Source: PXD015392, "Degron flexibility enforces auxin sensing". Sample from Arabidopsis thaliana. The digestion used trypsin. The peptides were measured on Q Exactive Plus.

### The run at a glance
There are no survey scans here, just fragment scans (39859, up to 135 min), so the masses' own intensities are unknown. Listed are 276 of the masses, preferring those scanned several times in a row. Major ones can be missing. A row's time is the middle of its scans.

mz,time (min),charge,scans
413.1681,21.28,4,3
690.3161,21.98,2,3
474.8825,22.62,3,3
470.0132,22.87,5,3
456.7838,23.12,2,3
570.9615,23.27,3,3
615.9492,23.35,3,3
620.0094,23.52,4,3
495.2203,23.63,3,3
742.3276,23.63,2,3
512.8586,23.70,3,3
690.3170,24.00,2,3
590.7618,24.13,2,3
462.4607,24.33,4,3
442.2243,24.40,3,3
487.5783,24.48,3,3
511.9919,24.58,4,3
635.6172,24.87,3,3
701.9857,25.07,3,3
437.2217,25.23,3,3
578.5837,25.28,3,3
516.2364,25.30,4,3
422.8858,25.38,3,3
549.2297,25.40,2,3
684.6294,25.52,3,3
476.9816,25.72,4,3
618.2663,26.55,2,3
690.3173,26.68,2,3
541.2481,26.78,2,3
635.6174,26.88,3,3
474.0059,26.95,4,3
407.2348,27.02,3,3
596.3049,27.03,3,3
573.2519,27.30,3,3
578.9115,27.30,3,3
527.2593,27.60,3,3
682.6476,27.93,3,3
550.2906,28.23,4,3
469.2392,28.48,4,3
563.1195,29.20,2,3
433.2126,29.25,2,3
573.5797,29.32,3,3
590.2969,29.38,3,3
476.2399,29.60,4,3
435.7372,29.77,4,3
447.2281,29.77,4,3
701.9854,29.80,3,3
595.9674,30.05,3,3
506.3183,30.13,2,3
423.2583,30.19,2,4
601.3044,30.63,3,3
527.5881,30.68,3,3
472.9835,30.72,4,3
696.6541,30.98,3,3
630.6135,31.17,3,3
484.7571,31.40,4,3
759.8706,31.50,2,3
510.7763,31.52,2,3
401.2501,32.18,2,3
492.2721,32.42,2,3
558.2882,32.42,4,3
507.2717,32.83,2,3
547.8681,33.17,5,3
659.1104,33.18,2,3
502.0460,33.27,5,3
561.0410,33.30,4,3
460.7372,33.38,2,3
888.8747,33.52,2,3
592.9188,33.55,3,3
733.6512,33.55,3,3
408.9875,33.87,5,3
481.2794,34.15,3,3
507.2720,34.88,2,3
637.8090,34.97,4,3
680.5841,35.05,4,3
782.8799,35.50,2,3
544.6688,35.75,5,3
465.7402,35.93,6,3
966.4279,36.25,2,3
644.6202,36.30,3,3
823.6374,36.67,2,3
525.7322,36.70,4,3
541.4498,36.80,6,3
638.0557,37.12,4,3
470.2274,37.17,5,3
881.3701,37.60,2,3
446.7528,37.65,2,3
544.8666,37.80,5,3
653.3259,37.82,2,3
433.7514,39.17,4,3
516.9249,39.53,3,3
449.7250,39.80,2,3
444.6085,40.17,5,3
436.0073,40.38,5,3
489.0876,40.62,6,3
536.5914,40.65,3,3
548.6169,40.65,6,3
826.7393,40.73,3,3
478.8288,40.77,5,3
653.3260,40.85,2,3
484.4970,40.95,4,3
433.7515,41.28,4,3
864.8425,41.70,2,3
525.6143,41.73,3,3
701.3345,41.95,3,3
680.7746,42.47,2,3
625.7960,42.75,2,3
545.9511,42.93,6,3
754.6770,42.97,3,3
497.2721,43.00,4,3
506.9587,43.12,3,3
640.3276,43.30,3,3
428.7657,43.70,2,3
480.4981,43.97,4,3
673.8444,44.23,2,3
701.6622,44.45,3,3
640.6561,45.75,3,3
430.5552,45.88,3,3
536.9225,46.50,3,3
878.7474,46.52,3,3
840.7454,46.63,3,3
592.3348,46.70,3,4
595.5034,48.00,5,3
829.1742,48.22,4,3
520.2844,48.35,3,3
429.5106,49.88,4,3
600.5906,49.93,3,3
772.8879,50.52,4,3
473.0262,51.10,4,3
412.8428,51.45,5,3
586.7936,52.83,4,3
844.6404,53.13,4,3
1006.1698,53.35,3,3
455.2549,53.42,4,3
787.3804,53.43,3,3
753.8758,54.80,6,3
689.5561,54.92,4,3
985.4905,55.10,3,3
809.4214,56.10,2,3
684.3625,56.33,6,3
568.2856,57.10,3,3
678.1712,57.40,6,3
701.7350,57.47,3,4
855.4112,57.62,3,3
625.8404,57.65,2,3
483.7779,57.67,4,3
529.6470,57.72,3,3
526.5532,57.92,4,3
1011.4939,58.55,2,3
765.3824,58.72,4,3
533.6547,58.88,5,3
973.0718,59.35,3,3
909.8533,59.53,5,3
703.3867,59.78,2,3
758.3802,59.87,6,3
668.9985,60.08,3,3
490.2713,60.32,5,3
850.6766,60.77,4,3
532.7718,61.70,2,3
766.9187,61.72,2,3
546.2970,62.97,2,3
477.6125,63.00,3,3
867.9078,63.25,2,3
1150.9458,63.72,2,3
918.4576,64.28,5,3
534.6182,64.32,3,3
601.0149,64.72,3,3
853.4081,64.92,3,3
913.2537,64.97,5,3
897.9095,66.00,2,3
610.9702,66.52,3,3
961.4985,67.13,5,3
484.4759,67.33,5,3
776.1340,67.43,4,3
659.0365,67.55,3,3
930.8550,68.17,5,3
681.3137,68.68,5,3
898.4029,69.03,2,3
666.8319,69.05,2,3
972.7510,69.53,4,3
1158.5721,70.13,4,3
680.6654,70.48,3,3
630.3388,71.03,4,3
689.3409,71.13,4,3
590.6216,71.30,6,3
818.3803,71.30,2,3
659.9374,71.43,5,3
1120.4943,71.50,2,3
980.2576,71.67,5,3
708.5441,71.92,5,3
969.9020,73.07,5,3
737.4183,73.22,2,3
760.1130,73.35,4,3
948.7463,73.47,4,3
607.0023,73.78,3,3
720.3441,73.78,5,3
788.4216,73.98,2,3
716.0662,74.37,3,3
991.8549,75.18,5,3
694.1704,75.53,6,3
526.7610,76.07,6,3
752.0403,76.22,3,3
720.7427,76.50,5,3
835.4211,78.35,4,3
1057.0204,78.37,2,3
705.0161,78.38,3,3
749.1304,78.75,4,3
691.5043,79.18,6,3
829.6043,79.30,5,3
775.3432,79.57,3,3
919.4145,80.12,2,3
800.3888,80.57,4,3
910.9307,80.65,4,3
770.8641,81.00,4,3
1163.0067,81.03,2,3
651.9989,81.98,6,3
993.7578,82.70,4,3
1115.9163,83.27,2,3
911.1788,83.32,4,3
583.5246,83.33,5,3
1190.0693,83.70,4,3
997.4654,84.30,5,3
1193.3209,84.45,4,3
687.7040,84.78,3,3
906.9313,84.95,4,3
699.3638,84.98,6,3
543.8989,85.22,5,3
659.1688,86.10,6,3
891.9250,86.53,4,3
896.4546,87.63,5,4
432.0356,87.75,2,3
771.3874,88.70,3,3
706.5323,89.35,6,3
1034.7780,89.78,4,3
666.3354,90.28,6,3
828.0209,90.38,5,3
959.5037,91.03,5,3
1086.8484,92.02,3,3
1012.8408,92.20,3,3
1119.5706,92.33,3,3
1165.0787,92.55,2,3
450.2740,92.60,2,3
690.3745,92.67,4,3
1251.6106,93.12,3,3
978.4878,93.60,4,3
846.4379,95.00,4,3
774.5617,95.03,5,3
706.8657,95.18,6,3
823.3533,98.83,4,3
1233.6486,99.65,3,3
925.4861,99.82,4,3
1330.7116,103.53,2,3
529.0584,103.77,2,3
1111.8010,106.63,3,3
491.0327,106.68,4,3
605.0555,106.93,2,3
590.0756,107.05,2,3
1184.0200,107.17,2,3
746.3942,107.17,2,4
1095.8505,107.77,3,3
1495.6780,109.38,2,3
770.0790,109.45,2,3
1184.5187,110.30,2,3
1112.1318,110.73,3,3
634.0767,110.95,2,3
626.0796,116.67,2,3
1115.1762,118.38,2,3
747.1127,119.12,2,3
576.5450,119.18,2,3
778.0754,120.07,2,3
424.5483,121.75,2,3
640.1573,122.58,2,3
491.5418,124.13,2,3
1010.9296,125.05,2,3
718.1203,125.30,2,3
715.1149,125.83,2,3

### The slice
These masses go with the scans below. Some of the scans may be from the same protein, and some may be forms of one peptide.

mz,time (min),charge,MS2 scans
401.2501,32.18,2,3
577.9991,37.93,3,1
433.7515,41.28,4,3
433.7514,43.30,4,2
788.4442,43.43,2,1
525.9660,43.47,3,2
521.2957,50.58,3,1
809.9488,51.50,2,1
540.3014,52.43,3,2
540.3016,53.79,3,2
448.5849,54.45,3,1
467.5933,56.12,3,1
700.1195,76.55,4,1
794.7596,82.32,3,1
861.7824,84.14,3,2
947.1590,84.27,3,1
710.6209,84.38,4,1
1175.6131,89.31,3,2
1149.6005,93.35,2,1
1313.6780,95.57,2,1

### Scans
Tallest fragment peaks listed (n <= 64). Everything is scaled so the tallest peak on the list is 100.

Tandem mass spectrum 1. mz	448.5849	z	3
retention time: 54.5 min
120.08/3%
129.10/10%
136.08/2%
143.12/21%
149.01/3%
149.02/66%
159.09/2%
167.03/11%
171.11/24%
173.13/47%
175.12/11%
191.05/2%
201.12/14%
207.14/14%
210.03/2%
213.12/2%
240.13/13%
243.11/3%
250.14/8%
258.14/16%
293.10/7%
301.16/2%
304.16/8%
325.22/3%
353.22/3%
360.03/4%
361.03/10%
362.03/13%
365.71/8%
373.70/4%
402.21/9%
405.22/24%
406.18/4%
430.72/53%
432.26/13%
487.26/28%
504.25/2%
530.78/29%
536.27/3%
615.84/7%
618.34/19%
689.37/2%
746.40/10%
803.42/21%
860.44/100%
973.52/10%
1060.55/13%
Call: LGLSLGGGAWKER
Probability: 99%
Protein: Auxin-responsive protein IAA12 (IAA12, Q38830)
Matched peaks: y1 175.12, y2 304.16, y3 432.26, y4 618.34, y5 689.37, y6 746.40, y6(2+) 373.70, y7 803.42, y7(2+) 402.21, y8 860.44, y8(2+) 430.72, y9 973.52, y9(2+) 487.26, y10 1060.55, y10(2+) 530.78, y12(2+) 615.84, b2 171.11, y4-NH3(2+) 301.16, b4-H2O 353.22, a2 143.12, int. LS-CO 173.13, int. LS 201.12, int. KE-H2O 240.13, int. GGGA 243.11, int. KE 258.14, imm. W 159.09

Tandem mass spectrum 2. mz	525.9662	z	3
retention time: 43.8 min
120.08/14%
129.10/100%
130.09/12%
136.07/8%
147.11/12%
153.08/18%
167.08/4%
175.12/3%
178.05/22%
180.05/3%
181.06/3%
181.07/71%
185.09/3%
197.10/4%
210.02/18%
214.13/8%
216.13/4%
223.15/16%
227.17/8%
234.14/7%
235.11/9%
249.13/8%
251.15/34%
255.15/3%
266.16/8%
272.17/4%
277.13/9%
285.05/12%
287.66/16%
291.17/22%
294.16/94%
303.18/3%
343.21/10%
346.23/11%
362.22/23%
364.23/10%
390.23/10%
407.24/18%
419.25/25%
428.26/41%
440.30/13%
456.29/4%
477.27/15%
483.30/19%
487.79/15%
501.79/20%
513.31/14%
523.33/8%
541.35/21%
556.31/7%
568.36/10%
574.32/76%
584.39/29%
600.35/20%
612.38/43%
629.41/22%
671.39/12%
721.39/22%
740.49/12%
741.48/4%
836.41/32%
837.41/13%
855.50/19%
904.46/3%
Call: GRILTAKDFPSVGSK
Probability: 70%
Also possible: GRLLTAKDFPSVGSK 25%
These differ only by I and L, which have the same mass.
Protein: Auxin-responsive protein IAA12 (IAA12, Q38830) (or a close relative)
Matched peaks under the best match: y1 147.11, y2 234.14, y3 291.17, y4 390.23, y5 477.27, y6 574.32, y6(2+) 287.66, y7 721.39, y8 836.41, b2 214.13, b4 440.30, b5 541.35, b6 612.38, b8 855.50, b8(2+) 428.26, b9(2+) 501.79, y1-H2O 129.10, y1-NH3 130.09, y2-H2O 216.13, y6-H2O 556.31, b2-NH3 197.10, b5-H2O 523.33, b8-H2O(2+) 419.25, a6 584.39, imm. F 120.08

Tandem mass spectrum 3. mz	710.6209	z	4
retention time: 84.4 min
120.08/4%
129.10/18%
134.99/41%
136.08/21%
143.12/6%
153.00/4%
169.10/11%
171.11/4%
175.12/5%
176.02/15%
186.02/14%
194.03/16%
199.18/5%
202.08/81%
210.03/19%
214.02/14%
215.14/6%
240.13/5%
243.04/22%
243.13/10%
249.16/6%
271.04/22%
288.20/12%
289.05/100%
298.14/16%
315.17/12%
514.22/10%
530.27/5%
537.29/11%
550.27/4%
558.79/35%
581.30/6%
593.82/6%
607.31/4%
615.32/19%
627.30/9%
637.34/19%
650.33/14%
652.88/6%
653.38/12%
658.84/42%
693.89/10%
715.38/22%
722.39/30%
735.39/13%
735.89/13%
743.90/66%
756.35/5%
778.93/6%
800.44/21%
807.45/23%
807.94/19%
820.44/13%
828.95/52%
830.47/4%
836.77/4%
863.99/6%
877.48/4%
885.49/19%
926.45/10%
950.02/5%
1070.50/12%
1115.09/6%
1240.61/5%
Call: SNLPAESELELGLGLSLGGGAWK(+43.01)ERGR
Probability: 75%
Also possible: something unlisted 25%
Protein: Auxin-responsive protein IAA12 (IAA12, Q38830), if the peptide is right
Matched peaks: y1 175.12, y9(2+) 530.27, y10(2+) 558.79, y11(2+) 615.32, y12(2+) 658.84, y13(2+) 715.38, y14(2+) 743.90, y15(2+) 800.44, y16(2+) 828.95, y17(2+) 885.49, y18(2+) 950.02, b2 202.08, b3 315.17, b10 1070.50, b12 1240.61, y10-NH3(2+) 550.27, y12-NH3(2+) 650.33, y14-NH3(2+) 735.39, y16-NH3(2+) 820.44, b3-NH3 298.14, int. LG-CO 143.12, int. PA 169.10, int. LG 171.11, int. EL-CO 215.14, int. EL 243.13, int. PAESE 514.22, int. PAESEL 627.30, y14-NH3(2+) iso1 735.89

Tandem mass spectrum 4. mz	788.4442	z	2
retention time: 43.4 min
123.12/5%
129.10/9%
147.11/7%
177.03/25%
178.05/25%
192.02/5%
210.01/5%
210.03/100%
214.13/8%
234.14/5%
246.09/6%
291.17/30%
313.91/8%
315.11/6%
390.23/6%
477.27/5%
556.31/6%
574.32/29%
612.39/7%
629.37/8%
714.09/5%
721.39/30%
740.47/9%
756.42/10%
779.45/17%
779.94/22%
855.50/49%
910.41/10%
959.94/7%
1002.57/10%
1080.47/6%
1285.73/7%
Call: GRILTAKDFPSVGSK
Probability: 70%
Also possible: GRLLTAKDFPSVGSK 25%
These differ only by I and L, which have the same mass.
Protein: Auxin-responsive protein IAA12 (IAA12, Q38830) (or a close relative)
Matched peaks under the best match: y1 147.11, y2 234.14, y3 291.17, y4 390.23, y5 477.27, y6 574.32, y7 721.39, b2 214.13, b6 612.39, b7 740.47, b8 855.50, b9 1002.57, b12 1285.73, y1-H2O 129.10, y6-H2O 556.31, prec-H2O(2+) 779.45, prec-NH3(2+) 779.94

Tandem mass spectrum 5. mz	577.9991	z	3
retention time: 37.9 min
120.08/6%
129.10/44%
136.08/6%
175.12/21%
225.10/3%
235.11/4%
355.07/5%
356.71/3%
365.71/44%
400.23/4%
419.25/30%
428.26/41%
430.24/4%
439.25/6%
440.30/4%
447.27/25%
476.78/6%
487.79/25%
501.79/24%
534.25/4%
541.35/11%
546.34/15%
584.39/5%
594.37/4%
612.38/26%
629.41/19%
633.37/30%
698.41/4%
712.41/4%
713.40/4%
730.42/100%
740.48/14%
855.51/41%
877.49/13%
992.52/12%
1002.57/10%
Call: GRILTAKDFPSVGSKR
Probability: 70%
Also possible: GRLLTAKDFPSVGSKR 25%
These differ only by I and L, which have the same mass.
Protein: Auxin-responsive protein IAA12 (IAA12, Q38830) (or a close relative)
Matched peaks under the best match: y1 175.12, y4 447.27, y5 546.34, y6 633.37, y7 730.42, y7(2+) 365.71, y8 877.49, y8(2+) 439.25, y9 992.52, b4 440.30, b5 541.35, b6 612.38, b7 740.48, b8 855.51, b8(2+) 428.26, b9 1002.57, b9(2+) 501.79, y4-NH3 430.24, y7-H2O 712.41, y7-NH3 713.40, y7-H2O(2+) 356.71, b6-H2O 594.37, b8-H2O(2+) 419.25, a6 584.39, imm. F 120.08

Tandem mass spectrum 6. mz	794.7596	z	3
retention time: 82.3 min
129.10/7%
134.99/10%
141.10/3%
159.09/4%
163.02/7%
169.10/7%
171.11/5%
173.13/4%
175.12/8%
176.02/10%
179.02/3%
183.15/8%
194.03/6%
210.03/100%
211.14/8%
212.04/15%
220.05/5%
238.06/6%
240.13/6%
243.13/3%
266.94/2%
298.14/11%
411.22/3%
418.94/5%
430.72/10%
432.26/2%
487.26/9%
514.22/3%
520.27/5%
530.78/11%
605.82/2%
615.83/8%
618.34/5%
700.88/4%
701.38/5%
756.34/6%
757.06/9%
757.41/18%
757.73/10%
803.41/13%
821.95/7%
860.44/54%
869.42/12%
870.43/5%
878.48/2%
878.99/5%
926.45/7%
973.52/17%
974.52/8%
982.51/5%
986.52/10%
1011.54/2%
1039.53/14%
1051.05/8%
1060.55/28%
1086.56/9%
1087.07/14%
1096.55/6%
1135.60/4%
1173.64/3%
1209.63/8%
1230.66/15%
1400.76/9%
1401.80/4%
Relative to scan 1, this peptide measures about 1038.52 Da heavier. Shared peaks include that scan's y7, y8, y8(2+), y9, y9(2+), y10, y10(2+) and y12(2+). Shifted by that mass: that scan's b2 to 1209.63 (b12 here).
Call: LPAESELELGLGLSLGGGAWKER
Probability: 99%
Protein: Auxin-responsive protein IAA12 (IAA12, Q38830)
Matched peaks: y1 175.12, y3 432.26, y4 618.34, y7 803.41, y8 860.44, y8(2+) 430.72, y9 973.52, y9(2+) 487.26, y10 1060.55, y10(2+) 530.78, y11 1173.64, y12 1230.66, y12(2+) 615.83, y14 1400.76, y14(2+) 700.88, y16(2+) 821.95, y17(2+) 878.48, y19(2+) 986.52, y20(2+) 1051.05, y21(2+) 1086.56, y22(3+) 757.06, b2 211.14, b4 411.22, b8 869.42, b9 982.51, b10 1039.53, b12 1209.63, a2 183.15, a10 1011.54, int. PA-CO 141.10, int. PA 169.10, int. LG 171.11, int. EL 243.13, int. PAE 298.14, int. PAESE 514.22, imm. W 159.09, y14(2+) iso1 701.38, y17(2+) iso1 878.99, y21(2+) iso1 1087.07

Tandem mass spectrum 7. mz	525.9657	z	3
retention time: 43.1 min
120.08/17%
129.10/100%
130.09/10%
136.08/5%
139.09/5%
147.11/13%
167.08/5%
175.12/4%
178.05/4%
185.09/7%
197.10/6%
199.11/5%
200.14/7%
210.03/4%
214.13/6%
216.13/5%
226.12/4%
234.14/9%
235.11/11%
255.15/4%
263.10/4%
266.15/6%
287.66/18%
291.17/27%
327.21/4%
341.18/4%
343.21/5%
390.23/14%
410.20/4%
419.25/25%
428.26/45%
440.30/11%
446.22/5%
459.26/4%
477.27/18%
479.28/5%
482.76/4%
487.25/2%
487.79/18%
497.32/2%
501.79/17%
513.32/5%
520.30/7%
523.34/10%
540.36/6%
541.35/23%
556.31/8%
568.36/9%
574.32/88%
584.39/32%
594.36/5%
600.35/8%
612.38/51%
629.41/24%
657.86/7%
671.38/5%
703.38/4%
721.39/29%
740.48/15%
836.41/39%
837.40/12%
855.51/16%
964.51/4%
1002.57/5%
Call: GRILTAKDFPSVGSK
Probability: 70%
Also possible: GRLLTAKDFPSVGSK 25%
These differ only by I and L, which have the same mass.
Protein: Auxin-responsive protein IAA12 (IAA12, Q38830) (or a close relative)
Matched peaks under the best match: y1 147.11, y2 234.14, y3 291.17, y4 390.23, y5 477.27, y6 574.32, y6(2+) 287.66, y7 721.39, y8 836.41, y9 964.51, y9(2+) 482.76, b2 214.13, b3 327.21, b4 440.30, b5 541.35, b6 612.38, b7 740.48, b8 855.51, b8(2+) 428.26, b9 1002.57, b9(2+) 501.79, y1-H2O 129.10, y1-NH3 130.09, y2-H2O 216.13, y5-H2O 459.26, y6-H2O 556.31, y7-H2O 703.38, y8-NH3(2+) 410.20, b2-NH3 197.10, b5-H2O 523.34, b8-H2O(2+) 419.25, a6 584.39, int. PS-H2O 167.08, int. PS 185.09, int. AK 200.14, int. DF-CO 235.11, int. DF 263.10, int. PSVG 341.18, imm. F 120.08

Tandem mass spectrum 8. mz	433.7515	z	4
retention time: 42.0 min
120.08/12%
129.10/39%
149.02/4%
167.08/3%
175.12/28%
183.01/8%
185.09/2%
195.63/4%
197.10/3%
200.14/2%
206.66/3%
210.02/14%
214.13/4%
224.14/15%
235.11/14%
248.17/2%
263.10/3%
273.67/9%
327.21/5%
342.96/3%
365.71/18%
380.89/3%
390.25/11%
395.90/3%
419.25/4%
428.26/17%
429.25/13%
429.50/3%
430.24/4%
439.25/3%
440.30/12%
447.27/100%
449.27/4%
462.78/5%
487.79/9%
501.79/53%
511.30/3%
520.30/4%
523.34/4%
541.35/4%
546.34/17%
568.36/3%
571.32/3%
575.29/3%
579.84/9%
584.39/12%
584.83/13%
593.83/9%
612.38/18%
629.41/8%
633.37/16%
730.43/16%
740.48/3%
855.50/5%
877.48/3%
Call: GRILTAKDFPSVGSKR
Probability: 70%
Also possible: GRLLTAKDFPSVGSKR 25%
These differ only by I and L, which have the same mass.
Protein: Auxin-responsive protein IAA12 (IAA12, Q38830) (or a close relative)
Matched peaks under the best match: y1 175.12, y3 390.25, y3(2+) 195.63, y4 447.27, y4(2+) 224.14, y5 546.34, y5(2+) 273.67, y6 633.37, y7 730.43, y7(2+) 365.71, y8 877.48, y8(2+) 439.25, b2 214.13, b3 327.21, b4 440.30, b5 541.35, b6 612.38, b7 740.48, b8 855.50, b8(2+) 428.26, b9(2+) 501.79, b11(2+) 593.83, b12(3+) 429.25, y4-NH3 430.24, b2-NH3 197.10, b5-H2O 523.34, b8-H2O(2+) 419.25, b11-H2O(2+) 584.83, a6 584.39, prec-NH3(4+) 429.50, int. PS-H2O 167.08, int. PS 185.09, int. AK 200.14, int. DF-CO 235.11, int. DF 263.10, imm. F 120.08

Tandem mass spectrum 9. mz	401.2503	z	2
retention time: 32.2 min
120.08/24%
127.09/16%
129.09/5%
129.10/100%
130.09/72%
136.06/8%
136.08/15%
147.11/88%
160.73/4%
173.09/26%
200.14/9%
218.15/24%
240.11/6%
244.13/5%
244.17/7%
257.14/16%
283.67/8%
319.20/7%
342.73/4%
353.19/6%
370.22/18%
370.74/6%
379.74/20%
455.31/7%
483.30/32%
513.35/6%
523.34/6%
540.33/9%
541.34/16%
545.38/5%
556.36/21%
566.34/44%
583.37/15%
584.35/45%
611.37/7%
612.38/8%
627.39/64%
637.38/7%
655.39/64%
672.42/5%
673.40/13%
Call: (+43.01)-GRILTAK
Probability: 45%
Also possible: (+43.01)-GRLLTAK 45%
These differ only by I and L, which have the same mass.
Protein: Auxin-responsive protein IAA12 (IAA12, Q38830) (or a close relative)
Matched peaks under the best match: y1 147.11, y2 218.15, y3 319.20, b2 257.14, b3 370.22, b4 483.30, b5 584.35, b6 655.39, y1-H2O 129.10, y1-NH3 130.09, y2-H2O 200.14, y6-NH3(2+) 342.73, b2-NH3 240.11, b3-NH3 353.19, b5-H2O 566.34, b5-H2O(2+) 283.67, b6-H2O 637.38, a4 455.31, a5 556.36, a6 627.39, int. TA 173.09

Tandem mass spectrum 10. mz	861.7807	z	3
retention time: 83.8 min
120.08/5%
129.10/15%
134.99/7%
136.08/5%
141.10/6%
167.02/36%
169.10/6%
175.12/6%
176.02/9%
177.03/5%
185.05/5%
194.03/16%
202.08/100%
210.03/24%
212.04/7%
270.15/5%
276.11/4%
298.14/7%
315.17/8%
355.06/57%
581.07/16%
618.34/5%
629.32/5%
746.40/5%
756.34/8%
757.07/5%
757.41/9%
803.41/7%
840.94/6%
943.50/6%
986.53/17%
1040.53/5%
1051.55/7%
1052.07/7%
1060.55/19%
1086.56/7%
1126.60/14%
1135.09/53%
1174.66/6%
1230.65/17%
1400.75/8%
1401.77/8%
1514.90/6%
Against scan 6, this peptide measures about 201.06 Da heavier. Shared peaks include scan 6's y4, y7, y10, y12, y14, y19(2+), y21(2+) and y22(3+).
Call: SNLPAESELELGLGLSLGGGAWKER
Probability: 90%
Protein: Auxin-responsive protein IAA12 (IAA12, Q38830)
Matched peaks: y1 175.12, y4 618.34, y6 746.40, y7 803.41, y10 1060.55, y12 1230.65, y14 1400.75, y19(2+) 986.53, y21(2+) 1086.56, y22(2+) 1135.09, y22(3+) 757.07, b2 202.08, b3 315.17, y22-NH3(2+) 1126.60, b2-NH3 185.05, b3-NH3 298.14, int. PA-CO 141.10, int. PA 169.10, y22(3+) iso1 757.41

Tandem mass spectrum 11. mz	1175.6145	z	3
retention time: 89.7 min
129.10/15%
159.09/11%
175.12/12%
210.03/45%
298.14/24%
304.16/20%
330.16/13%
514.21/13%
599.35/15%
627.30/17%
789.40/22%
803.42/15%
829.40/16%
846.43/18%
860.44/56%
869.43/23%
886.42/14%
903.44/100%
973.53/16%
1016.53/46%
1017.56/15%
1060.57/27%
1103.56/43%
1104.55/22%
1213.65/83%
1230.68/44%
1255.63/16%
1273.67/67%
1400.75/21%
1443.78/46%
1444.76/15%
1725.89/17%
Call: GVSELEVGKSNLPAESELELGLGLSLGGGAWK(+43.01)ER
Probability: 40%
Also possible: something unlisted 60%
Protein: Auxin-responsive protein IAA12 (IAA12, Q38830), if the peptide is right
Matched peaks: y1 175.12, y2 304.16, y6 789.40, y7 846.43, y8 903.44, y9 1016.53, y10 1103.56, y12 1273.67, y14 1443.78, b12 1213.65, y7-NH3 829.40, y8-NH3 886.42, y33-NH3(2+) 1725.89, a2 129.10, int. PAE 298.14, int. SEL 330.16, int. PAESEL 627.30, imm. W 159.09

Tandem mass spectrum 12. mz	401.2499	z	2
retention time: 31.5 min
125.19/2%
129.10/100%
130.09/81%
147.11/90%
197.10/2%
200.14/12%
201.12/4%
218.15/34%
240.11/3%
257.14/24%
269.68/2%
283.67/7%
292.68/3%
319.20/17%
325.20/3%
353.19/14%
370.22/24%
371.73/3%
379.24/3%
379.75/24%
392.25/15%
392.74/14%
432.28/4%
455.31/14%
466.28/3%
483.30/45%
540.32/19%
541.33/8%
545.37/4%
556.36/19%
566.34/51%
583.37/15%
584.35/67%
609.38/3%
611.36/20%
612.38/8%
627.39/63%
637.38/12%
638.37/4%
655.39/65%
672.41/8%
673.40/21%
Call: (+43.01)-GRILTAK
Probability: 45%
Also possible: (+43.01)-GRLLTAK 45%
These differ only by I and L, which have the same mass.
Protein: Auxin-responsive protein IAA12 (IAA12, Q38830) (or a close relative)
Matched peaks under the best match: y1 147.11, y2 218.15, y3 319.20, y4 432.28, y5 545.37, b2 257.14, b3 370.22, b4 483.30, b5 584.35, b5(2+) 292.68, b6 655.39, y1-H2O 129.10, y1-NH3 130.09, y2-H2O 200.14, y2-NH3 201.12, b2-NH3 240.11, b3-NH3 353.19, b4-NH3 466.28, b5-H2O 566.34, b5-H2O(2+) 283.67, b6-H2O 637.38, a4 455.31, a5 556.36, a6 627.39, prec-H2O(2+) 392.25, prec-NH3(2+) 392.74

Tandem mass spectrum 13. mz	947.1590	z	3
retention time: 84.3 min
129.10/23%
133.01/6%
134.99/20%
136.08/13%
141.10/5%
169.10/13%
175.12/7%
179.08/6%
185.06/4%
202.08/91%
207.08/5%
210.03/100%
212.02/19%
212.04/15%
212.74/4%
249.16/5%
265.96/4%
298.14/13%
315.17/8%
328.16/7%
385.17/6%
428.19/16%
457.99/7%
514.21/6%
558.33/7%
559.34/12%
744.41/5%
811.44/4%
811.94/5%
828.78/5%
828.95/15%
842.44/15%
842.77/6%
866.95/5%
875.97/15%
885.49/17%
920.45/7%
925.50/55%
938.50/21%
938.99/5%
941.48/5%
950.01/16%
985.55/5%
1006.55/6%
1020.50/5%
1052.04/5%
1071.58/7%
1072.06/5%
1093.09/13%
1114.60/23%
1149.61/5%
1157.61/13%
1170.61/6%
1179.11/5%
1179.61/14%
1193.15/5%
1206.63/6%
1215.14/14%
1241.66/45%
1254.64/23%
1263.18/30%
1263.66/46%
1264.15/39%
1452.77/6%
Call: SNLPAESELELGLGLSLGGGAWK(+43.01)ERGR
Probability: 30%
Also possible: something unlisted 70%
Protein: Auxin-responsive protein IAA12 (IAA12, Q38830), if the peptide is right
Matched peaks: y1 175.12, y16(2+) 828.95, y17(2+) 885.49, y18(2+) 950.01, y19(2+) 1006.55, y21(2+) 1114.60, y22(2+) 1179.11, y24(3+) 842.44, b2 202.08, b3 315.17, y22-NH3(2+) 1170.61, y24-NH3(2+) 1254.64, b2-NH3 185.06, b3-NH3 298.14, prec-NH3(3+) 941.48, int. PAES 385.17, int. PAESE 514.21

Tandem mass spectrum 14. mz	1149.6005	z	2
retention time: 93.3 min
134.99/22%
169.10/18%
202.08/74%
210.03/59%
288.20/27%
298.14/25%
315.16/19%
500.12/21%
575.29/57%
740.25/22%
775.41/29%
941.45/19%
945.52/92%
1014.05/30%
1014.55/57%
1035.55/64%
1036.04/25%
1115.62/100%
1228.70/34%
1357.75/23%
Compared with scan 10, this peptide measures about 285.13 Da lighter. The peaks in common include that scan's b2 and b3. Moved by the same mass: scan 10's y10 to 775.41 (y8 here), y12 to 945.52 (y10 here), y14 to 1115.62 (y12 here).
Call: SNLPAESELELGLGLSLGGGAWK
Probability: 90%
Protein: Auxin-responsive protein IAA12 (IAA12, Q38830)
Matched peaks: y6 575.29, y8 775.41, y10 945.52, y12 1115.62, y13 1228.70, y14 1357.75, b2 202.08, b3 315.16, b9 941.45, b3-NH3 298.14, int. PA 169.10

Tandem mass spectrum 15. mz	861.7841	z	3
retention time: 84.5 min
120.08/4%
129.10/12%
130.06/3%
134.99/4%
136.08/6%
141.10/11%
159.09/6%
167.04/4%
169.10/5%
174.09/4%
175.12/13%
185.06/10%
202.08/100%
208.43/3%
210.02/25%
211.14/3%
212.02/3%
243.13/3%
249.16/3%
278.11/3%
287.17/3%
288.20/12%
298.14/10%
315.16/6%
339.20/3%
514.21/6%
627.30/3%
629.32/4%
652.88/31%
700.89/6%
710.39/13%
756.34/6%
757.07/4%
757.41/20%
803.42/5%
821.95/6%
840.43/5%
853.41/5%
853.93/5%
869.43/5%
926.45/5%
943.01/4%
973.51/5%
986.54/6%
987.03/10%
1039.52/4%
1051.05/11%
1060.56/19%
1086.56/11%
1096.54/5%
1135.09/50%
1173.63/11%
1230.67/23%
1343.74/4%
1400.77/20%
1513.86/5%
The same precursor as scan 10. Shared peaks include scan 10's y7, y10, y12, y14, y19(2+), y21(2+), y22(2+) and y22(3+).
Call: SNLPAESELELGLGLSLGGGAWKER
Probability: 99%
Protein: Auxin-responsive protein IAA12 (IAA12, Q38830)
Matched peaks: y1 175.12, y7 803.42, y9 973.51, y10 1060.56, y11 1173.63, y12 1230.67, y13 1343.74, y14 1400.77, y14(2+) 700.89, y15 1513.86, y16(2+) 821.95, y18(2+) 943.01, y19(2+) 986.54, y20(2+) 1051.05, y21(2+) 1086.56, y22(2+) 1135.09, y22(3+) 757.07, b2 202.08, b3 315.16, b2-NH3 185.06, b3-NH3 298.14, a2 174.09, a3 287.17, int. PA-CO 141.10, int. PA 169.10, int. LP 211.14, int. EL 243.13, int. PAESE 514.21, int. PAESEL 627.30, imm. W 159.09

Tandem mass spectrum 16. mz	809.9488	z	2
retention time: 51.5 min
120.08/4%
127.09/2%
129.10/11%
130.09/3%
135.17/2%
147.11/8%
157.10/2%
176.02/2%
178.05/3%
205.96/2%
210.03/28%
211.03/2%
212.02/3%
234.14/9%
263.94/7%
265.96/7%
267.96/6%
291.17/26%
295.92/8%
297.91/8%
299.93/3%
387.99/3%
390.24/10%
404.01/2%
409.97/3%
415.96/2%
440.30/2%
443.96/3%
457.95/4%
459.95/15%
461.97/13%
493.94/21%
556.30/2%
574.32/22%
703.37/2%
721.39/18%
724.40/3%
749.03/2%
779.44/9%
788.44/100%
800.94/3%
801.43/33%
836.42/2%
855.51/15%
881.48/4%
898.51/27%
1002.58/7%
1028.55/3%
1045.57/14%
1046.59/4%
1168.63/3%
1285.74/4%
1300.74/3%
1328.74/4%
Call: GRILTAK(+43.01)DFPSVGSK
Probability: 45%
Also possible: GRLLTAK(+43.01)DFPSVGSK 45%
These differ only by I and L, which have the same mass.
Protein: Auxin-responsive protein IAA12 (IAA12, Q38830) (or a close relative)
Matched peaks under the best match: y1 147.11, y2 234.14, y3 291.17, y4 390.24, y6 574.32, y7 721.39, y8 836.42, b4 440.30, b8 898.51, b9 1045.57, b12 1328.74, y1-H2O 129.10, y1-NH3 130.09, y6-H2O 556.30, y7-H2O 703.37, b8-NH3 881.48, b9-NH3 1028.55, a12 1300.74, prec-H2O(2+) 800.94, prec-NH3(2+) 801.43, imm. F 120.08

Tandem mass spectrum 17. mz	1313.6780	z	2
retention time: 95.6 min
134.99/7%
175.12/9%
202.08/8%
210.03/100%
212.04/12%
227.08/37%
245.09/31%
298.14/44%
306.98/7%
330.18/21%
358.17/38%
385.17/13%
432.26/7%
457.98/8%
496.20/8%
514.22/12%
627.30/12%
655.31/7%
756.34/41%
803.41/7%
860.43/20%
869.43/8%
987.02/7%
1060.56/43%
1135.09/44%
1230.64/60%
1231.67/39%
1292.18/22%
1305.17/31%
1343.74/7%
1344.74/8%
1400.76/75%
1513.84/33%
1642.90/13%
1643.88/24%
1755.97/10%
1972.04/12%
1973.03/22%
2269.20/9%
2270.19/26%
Compared with scan 15, the neutral mass is about 43.01 Da heavier. Recurring here: that scan's y1, y7, y10, y12, y13, y14, y15 and y22(2+). Shifted by that mass: scan 15's b2 to 245.09, b3 to 358.17.
Call: (+43.01)-SNLPAESELELGLGLSLGGGAWKER
Probability: 85%
Also possible: something unlisted 15%
Protein: Auxin-responsive protein IAA12 (IAA12, Q38830)
Matched peaks: y1 175.12, y3 432.26, y7 803.41, y8 860.43, y10 1060.56, y12 1230.64, y13 1343.74, y14 1400.76, y15 1513.84, y16 1642.90, y17 1755.97, y19 1972.04, y22 2269.20, y22(2+) 1135.09, b2 245.09, b3 358.17, b6 655.31, b2-H2O 227.08, a3 330.18, prec-NH3(2+) 1305.17, int. PAE 298.14, int. PAES 385.17, int. PAESE 514.22, int. PAESEL 627.30, y13 iso1 1344.74, y19 iso1 1973.03

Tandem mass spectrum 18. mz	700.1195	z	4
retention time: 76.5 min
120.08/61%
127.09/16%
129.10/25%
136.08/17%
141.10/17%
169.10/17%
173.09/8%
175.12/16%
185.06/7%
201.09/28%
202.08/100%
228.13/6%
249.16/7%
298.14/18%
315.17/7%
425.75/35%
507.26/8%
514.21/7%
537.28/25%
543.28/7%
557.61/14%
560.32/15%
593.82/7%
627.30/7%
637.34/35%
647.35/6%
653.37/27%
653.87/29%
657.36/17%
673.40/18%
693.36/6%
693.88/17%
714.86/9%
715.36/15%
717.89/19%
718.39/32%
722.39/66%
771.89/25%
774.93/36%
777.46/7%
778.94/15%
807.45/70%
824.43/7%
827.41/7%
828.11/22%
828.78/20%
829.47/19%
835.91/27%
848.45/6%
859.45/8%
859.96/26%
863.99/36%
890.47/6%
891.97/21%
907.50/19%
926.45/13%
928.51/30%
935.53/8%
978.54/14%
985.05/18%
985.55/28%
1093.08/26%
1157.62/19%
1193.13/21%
Call: SNLPAESELELGLGLSLGGGAWKERGR isolated at M+1
Probability: 99%
Protein: Auxin-responsive protein IAA12 (IAA12, Q38830)
Matched peaks: y1 175.12, y10(2+) 537.28, y11(2+) 593.82, y12(2+) 637.34, y13(2+) 693.88, y14(2+) 722.39, y15(2+) 778.94, y16(2+) 807.45, y17(2+) 863.99, y18(2+) 928.51, y19(2+) 985.05, y21(2+) 1093.08, y22(2+) 1157.62, y23(2+) 1193.13, y24(3+) 828.11, b2 202.08, b3 315.17, b2-NH3 185.06, b3-NH3 298.14, int. PA-CO 141.10, int. PA 169.10, int. AE-CO 173.09, int. AE 201.09, int. NL 228.13, int. PAESE 514.21, int. PAESEL 627.30, y19(2+) iso1 985.55

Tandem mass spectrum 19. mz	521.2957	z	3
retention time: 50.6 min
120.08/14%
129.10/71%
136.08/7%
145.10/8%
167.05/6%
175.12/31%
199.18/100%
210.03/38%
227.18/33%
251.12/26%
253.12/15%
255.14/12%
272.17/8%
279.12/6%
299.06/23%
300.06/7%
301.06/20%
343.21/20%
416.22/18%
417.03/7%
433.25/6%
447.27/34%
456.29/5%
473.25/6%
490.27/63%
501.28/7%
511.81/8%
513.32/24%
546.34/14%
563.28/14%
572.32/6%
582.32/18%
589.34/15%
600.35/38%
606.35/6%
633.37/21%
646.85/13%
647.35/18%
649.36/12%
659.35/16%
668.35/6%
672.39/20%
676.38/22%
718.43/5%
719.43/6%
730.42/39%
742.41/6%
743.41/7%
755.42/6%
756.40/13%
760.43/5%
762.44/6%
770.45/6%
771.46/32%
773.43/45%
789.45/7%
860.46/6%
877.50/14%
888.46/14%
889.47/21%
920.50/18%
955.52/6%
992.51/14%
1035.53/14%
Call: ILTAKDFPSVGSK(+43.01)R
Probability: 45%
Also possible: LLTAKDFPSVGSK(+43.01)R 45%
These differ only by I and L, which have the same mass.
Protein: Auxin-responsive protein IAA12 (IAA12, Q38830) (or a close relative)
Matched peaks under the best match: y1 175.12, y3 433.25, y4 490.27, y5 589.34, y6 676.38, y7 773.43, y8 920.50, y9 1035.53, y10(2+) 582.32, y12(2+) 668.35, b2 227.18, b7 789.45, y4-NH3 473.25, y6-NH3 659.35, y7-H2O 755.42, y7-NH3 756.40, b9-H2O 955.52, a2 199.18, int. TAKD 416.22, imm. F 120.08

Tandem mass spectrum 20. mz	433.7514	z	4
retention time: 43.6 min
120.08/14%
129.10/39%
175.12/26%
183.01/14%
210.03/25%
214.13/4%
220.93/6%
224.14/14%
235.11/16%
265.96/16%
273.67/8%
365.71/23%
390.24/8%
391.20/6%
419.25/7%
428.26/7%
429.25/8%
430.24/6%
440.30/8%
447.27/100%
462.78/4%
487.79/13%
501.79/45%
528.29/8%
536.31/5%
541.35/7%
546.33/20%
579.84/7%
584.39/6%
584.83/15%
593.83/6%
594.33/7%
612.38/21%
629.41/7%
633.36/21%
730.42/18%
Call: GRILTAKDFPSVGSKR
Probability: 70%
Also possible: GRLLTAKDFPSVGSKR 25%
These differ only by I and L, which have the same mass.
Protein: Auxin-responsive protein IAA12 (IAA12, Q38830) (or a close relative)
Matched peaks under the best match: y1 175.12, y3 390.24, y4 447.27, y4(2+) 224.14, y5 546.33, y5(2+) 273.67, y6 633.36, y7 730.42, y7(2+) 365.71, b2 214.13, b4 440.30, b5 541.35, b6 612.38, b8(2+) 428.26, b9(2+) 501.79, b11(2+) 593.83, b12(3+) 429.25, y4-NH3 430.24, b8-H2O(2+) 419.25, b11-H2O(2+) 584.83, a6 584.39, int. KDF 391.20, imm. F 120.08, b11(2+) iso1 594.33

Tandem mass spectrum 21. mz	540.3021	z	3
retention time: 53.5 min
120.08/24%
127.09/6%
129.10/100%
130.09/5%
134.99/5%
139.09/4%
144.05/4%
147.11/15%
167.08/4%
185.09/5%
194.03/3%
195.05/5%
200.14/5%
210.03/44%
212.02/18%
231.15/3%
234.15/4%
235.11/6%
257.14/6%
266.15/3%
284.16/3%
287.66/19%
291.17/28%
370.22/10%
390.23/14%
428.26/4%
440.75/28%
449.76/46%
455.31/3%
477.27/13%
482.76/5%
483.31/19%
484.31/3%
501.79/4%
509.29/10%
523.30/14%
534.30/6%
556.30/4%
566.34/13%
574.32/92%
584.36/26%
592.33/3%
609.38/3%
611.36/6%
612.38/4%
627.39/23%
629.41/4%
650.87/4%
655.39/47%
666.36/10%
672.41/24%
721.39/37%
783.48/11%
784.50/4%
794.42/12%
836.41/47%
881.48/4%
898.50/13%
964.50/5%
Call: (+43.01)-GRILTAKDFPSVGSK
Probability: 45%
Also possible: (+43.01)-GRLLTAKDFPSVGSK 45%
These differ only by I and L, which have the same mass.
Protein: Auxin-responsive protein IAA12 (IAA12, Q38830) (or a close relative)
Matched peaks under the best match: y1 147.11, y2 234.15, y3 291.17, y4 390.23, y5 477.27, y6 574.32, y6(2+) 287.66, y7 721.39, y8 836.41, y9 964.50, y9(2+) 482.76, b2 257.14, b3 370.22, b4 483.31, b5 584.36, b6 655.39, b7 783.48, b8 898.50, b8(2+) 449.76, b9(2+) 523.30, y1-H2O 129.10, y1-NH3 130.09, y6-H2O 556.30, b5-H2O 566.34, b5-NH3(2+) 284.16, b8-NH3 881.48, b8-H2O(2+) 440.75, a4 455.31, a6 627.39, prec-H2O(3+) 534.30, int. PS-H2O 167.08, int. PS 185.09, int. AK 200.14, imm. F 120.08

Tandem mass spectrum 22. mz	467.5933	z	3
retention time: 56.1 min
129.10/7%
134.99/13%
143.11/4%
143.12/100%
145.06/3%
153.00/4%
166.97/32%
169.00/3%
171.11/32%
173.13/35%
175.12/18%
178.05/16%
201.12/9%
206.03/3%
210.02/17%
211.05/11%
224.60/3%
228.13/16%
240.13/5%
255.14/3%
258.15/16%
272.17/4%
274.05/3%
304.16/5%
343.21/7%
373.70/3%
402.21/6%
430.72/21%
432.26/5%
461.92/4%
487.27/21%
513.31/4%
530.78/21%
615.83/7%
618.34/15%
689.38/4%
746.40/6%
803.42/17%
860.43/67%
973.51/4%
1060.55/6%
Against scan 1, this peptide measures about 57.03 Da heavier. Shared peaks include scan 1's y7(2+), y8, y8(2+), y9, y9(2+), y10, y10(2+) and y12(2+). Moved by the same mass: that scan's b2 to 228.13 (b3 here).
Call: GLGLSLGGGAWKER
Probability: 99%
Protein: Auxin-responsive protein IAA12 (IAA12, Q38830)
Matched peaks: y1 175.12, y2 304.16, y3 432.26, y4 618.34, y5 689.38, y6 746.40, y6(2+) 373.70, y7 803.42, y7(2+) 402.21, y8 860.43, y8(2+) 430.72, y9 973.51, y9(2+) 487.27, y10 1060.55, y10(2+) 530.78, y12(2+) 615.83, b2 171.11, b3 228.13, a2 143.12, prec-NH3(3+) 461.92, int. LS-CO 173.13, int. LS 201.12, int. KE-H2O 240.13, int. KE 258.15

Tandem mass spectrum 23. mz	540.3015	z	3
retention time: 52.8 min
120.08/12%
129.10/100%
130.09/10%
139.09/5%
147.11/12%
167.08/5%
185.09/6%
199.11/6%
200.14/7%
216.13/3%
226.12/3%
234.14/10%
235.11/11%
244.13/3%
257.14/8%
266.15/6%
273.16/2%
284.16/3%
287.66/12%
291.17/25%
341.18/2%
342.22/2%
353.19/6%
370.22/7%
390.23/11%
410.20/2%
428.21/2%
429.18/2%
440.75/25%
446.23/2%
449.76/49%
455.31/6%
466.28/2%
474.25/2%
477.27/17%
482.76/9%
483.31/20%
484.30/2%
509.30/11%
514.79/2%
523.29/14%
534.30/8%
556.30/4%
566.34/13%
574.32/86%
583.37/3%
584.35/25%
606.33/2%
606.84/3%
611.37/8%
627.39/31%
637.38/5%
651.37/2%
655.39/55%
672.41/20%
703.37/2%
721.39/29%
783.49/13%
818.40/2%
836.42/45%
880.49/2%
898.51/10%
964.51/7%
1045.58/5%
Call: (+43.01)-GRILTAKDFPSVGSK
Probability: 45%
Also possible: (+43.01)-GRLLTAKDFPSVGSK 45%
These differ only by I and L, which have the same mass.
Protein: Auxin-responsive protein IAA12 (IAA12, Q38830) (or a close relative)
Matched peaks under the best match: y1 147.11, y2 234.14, y3 291.17, y4 390.23, y5 477.27, y6 574.32, y6(2+) 287.66, y7 721.39, y8 836.42, y9 964.51, y9(2+) 482.76, b2 257.14, b3 370.22, b4 483.31, b5 584.35, b6 655.39, b7 783.49, b8 898.51, b8(2+) 449.76, b9 1045.58, b9(2+) 523.29, y1-H2O 129.10, y1-NH3 130.09, y2-H2O 216.13, y3-H2O 273.16, y7-H2O 703.37, y8-H2O 818.40, y9-NH3(2+) 474.25, b3-NH3 353.19, b4-NH3 466.28, b5-H2O 566.34, b6-H2O 637.38, b8-H2O 880.49, b8-H2O(2+) 440.75, b11-H2O(2+) 606.33, a3 342.22, a4 455.31, a6 627.39, prec-H2O(3+) 534.30, int. PS-H2O 167.08, int. PS 185.09, int. AK 200.14, int. KD 244.13, int. PSV-H2O 266.15, int. PSV 284.16, int. PSVG 341.18, int. PSVGS 428.21, imm. F 120.08, b11-H2O(2+) iso1 606.84

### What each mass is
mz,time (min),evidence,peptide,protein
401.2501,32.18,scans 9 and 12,(+43.01)-GRILTAK (I or L uncertain),IAA12 (or a close relative)
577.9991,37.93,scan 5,GRILTAKDFPSVGSKR (I or L uncertain),IAA12 (or a close relative)
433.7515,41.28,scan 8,GRILTAKDFPSVGSKR (I or L uncertain),IAA12 (or a close relative)
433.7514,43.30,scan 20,GRILTAKDFPSVGSKR (I or L uncertain),IAA12 (or a close relative)
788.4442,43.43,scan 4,GRILTAKDFPSVGSK (I or L uncertain),IAA12 (or a close relative)
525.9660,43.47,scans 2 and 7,GRILTAKDFPSVGSK (I or L uncertain),IAA12 (or a close relative)
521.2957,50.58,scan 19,ILTAKDFPSVGSK(+43.01)R (I or L uncertain),IAA12 (or a close relative)
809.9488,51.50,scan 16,GRILTAK(+43.01)DFPSVGSK (I or L uncertain),IAA12 (or a close relative)
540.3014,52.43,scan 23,(+43.01)-GRILTAKDFPSVGSK (I or L uncertain),IAA12 (or a close relative)
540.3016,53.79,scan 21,(+43.01)-GRILTAKDFPSVGSK (I or L uncertain),IAA12 (or a close relative)
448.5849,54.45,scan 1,LGLSLGGGAWKER,IAA12
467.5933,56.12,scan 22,GLGLSLGGGAWKER,IAA12
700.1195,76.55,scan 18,SNLPAESELELGLGLSLGGGAWKERGR isolated at M+1,IAA12
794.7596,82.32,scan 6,LPAESELELGLGLSLGGGAWKER,IAA12
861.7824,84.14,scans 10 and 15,SNLPAESELELGLGLSLGGGAWKER,IAA12
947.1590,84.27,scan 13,SNLPAESELELGLGLSLGGGAWK(+43.01)ERGR (only a guess),"IAA12, if the peptide is right"
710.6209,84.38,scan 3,SNLPAESELELGLGLSLGGGAWK(+43.01)ERGR (uncertain),"IAA12, if the peptide is right"
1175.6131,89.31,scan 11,GVSELEVGKSNLPAESELELGLGLSLGGGAWK(+43.01)ER (only a guess),"IAA12, if the peptide is right"
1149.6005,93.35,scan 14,SNLPAESELELGLGLSLGGGAWK,IAA12
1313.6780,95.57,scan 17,(+43.01)-SNLPAESELELGLGLSLGGGAWKER,IAA12

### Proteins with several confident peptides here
- Scans 1, 2, 4, 5, 6, 7, 8, 9, 10, 12, 14, 15, 16, 17, 18, 19, 20, 21, 22 and 23: 10 peptides of Auxin-responsive protein IAA12 (IAA12, Q38830). These scans cover residues 12-52 of its 239 residues. 4 of the peptides could also come from a close relative. Scans 3, 11 and 13 may belong here too.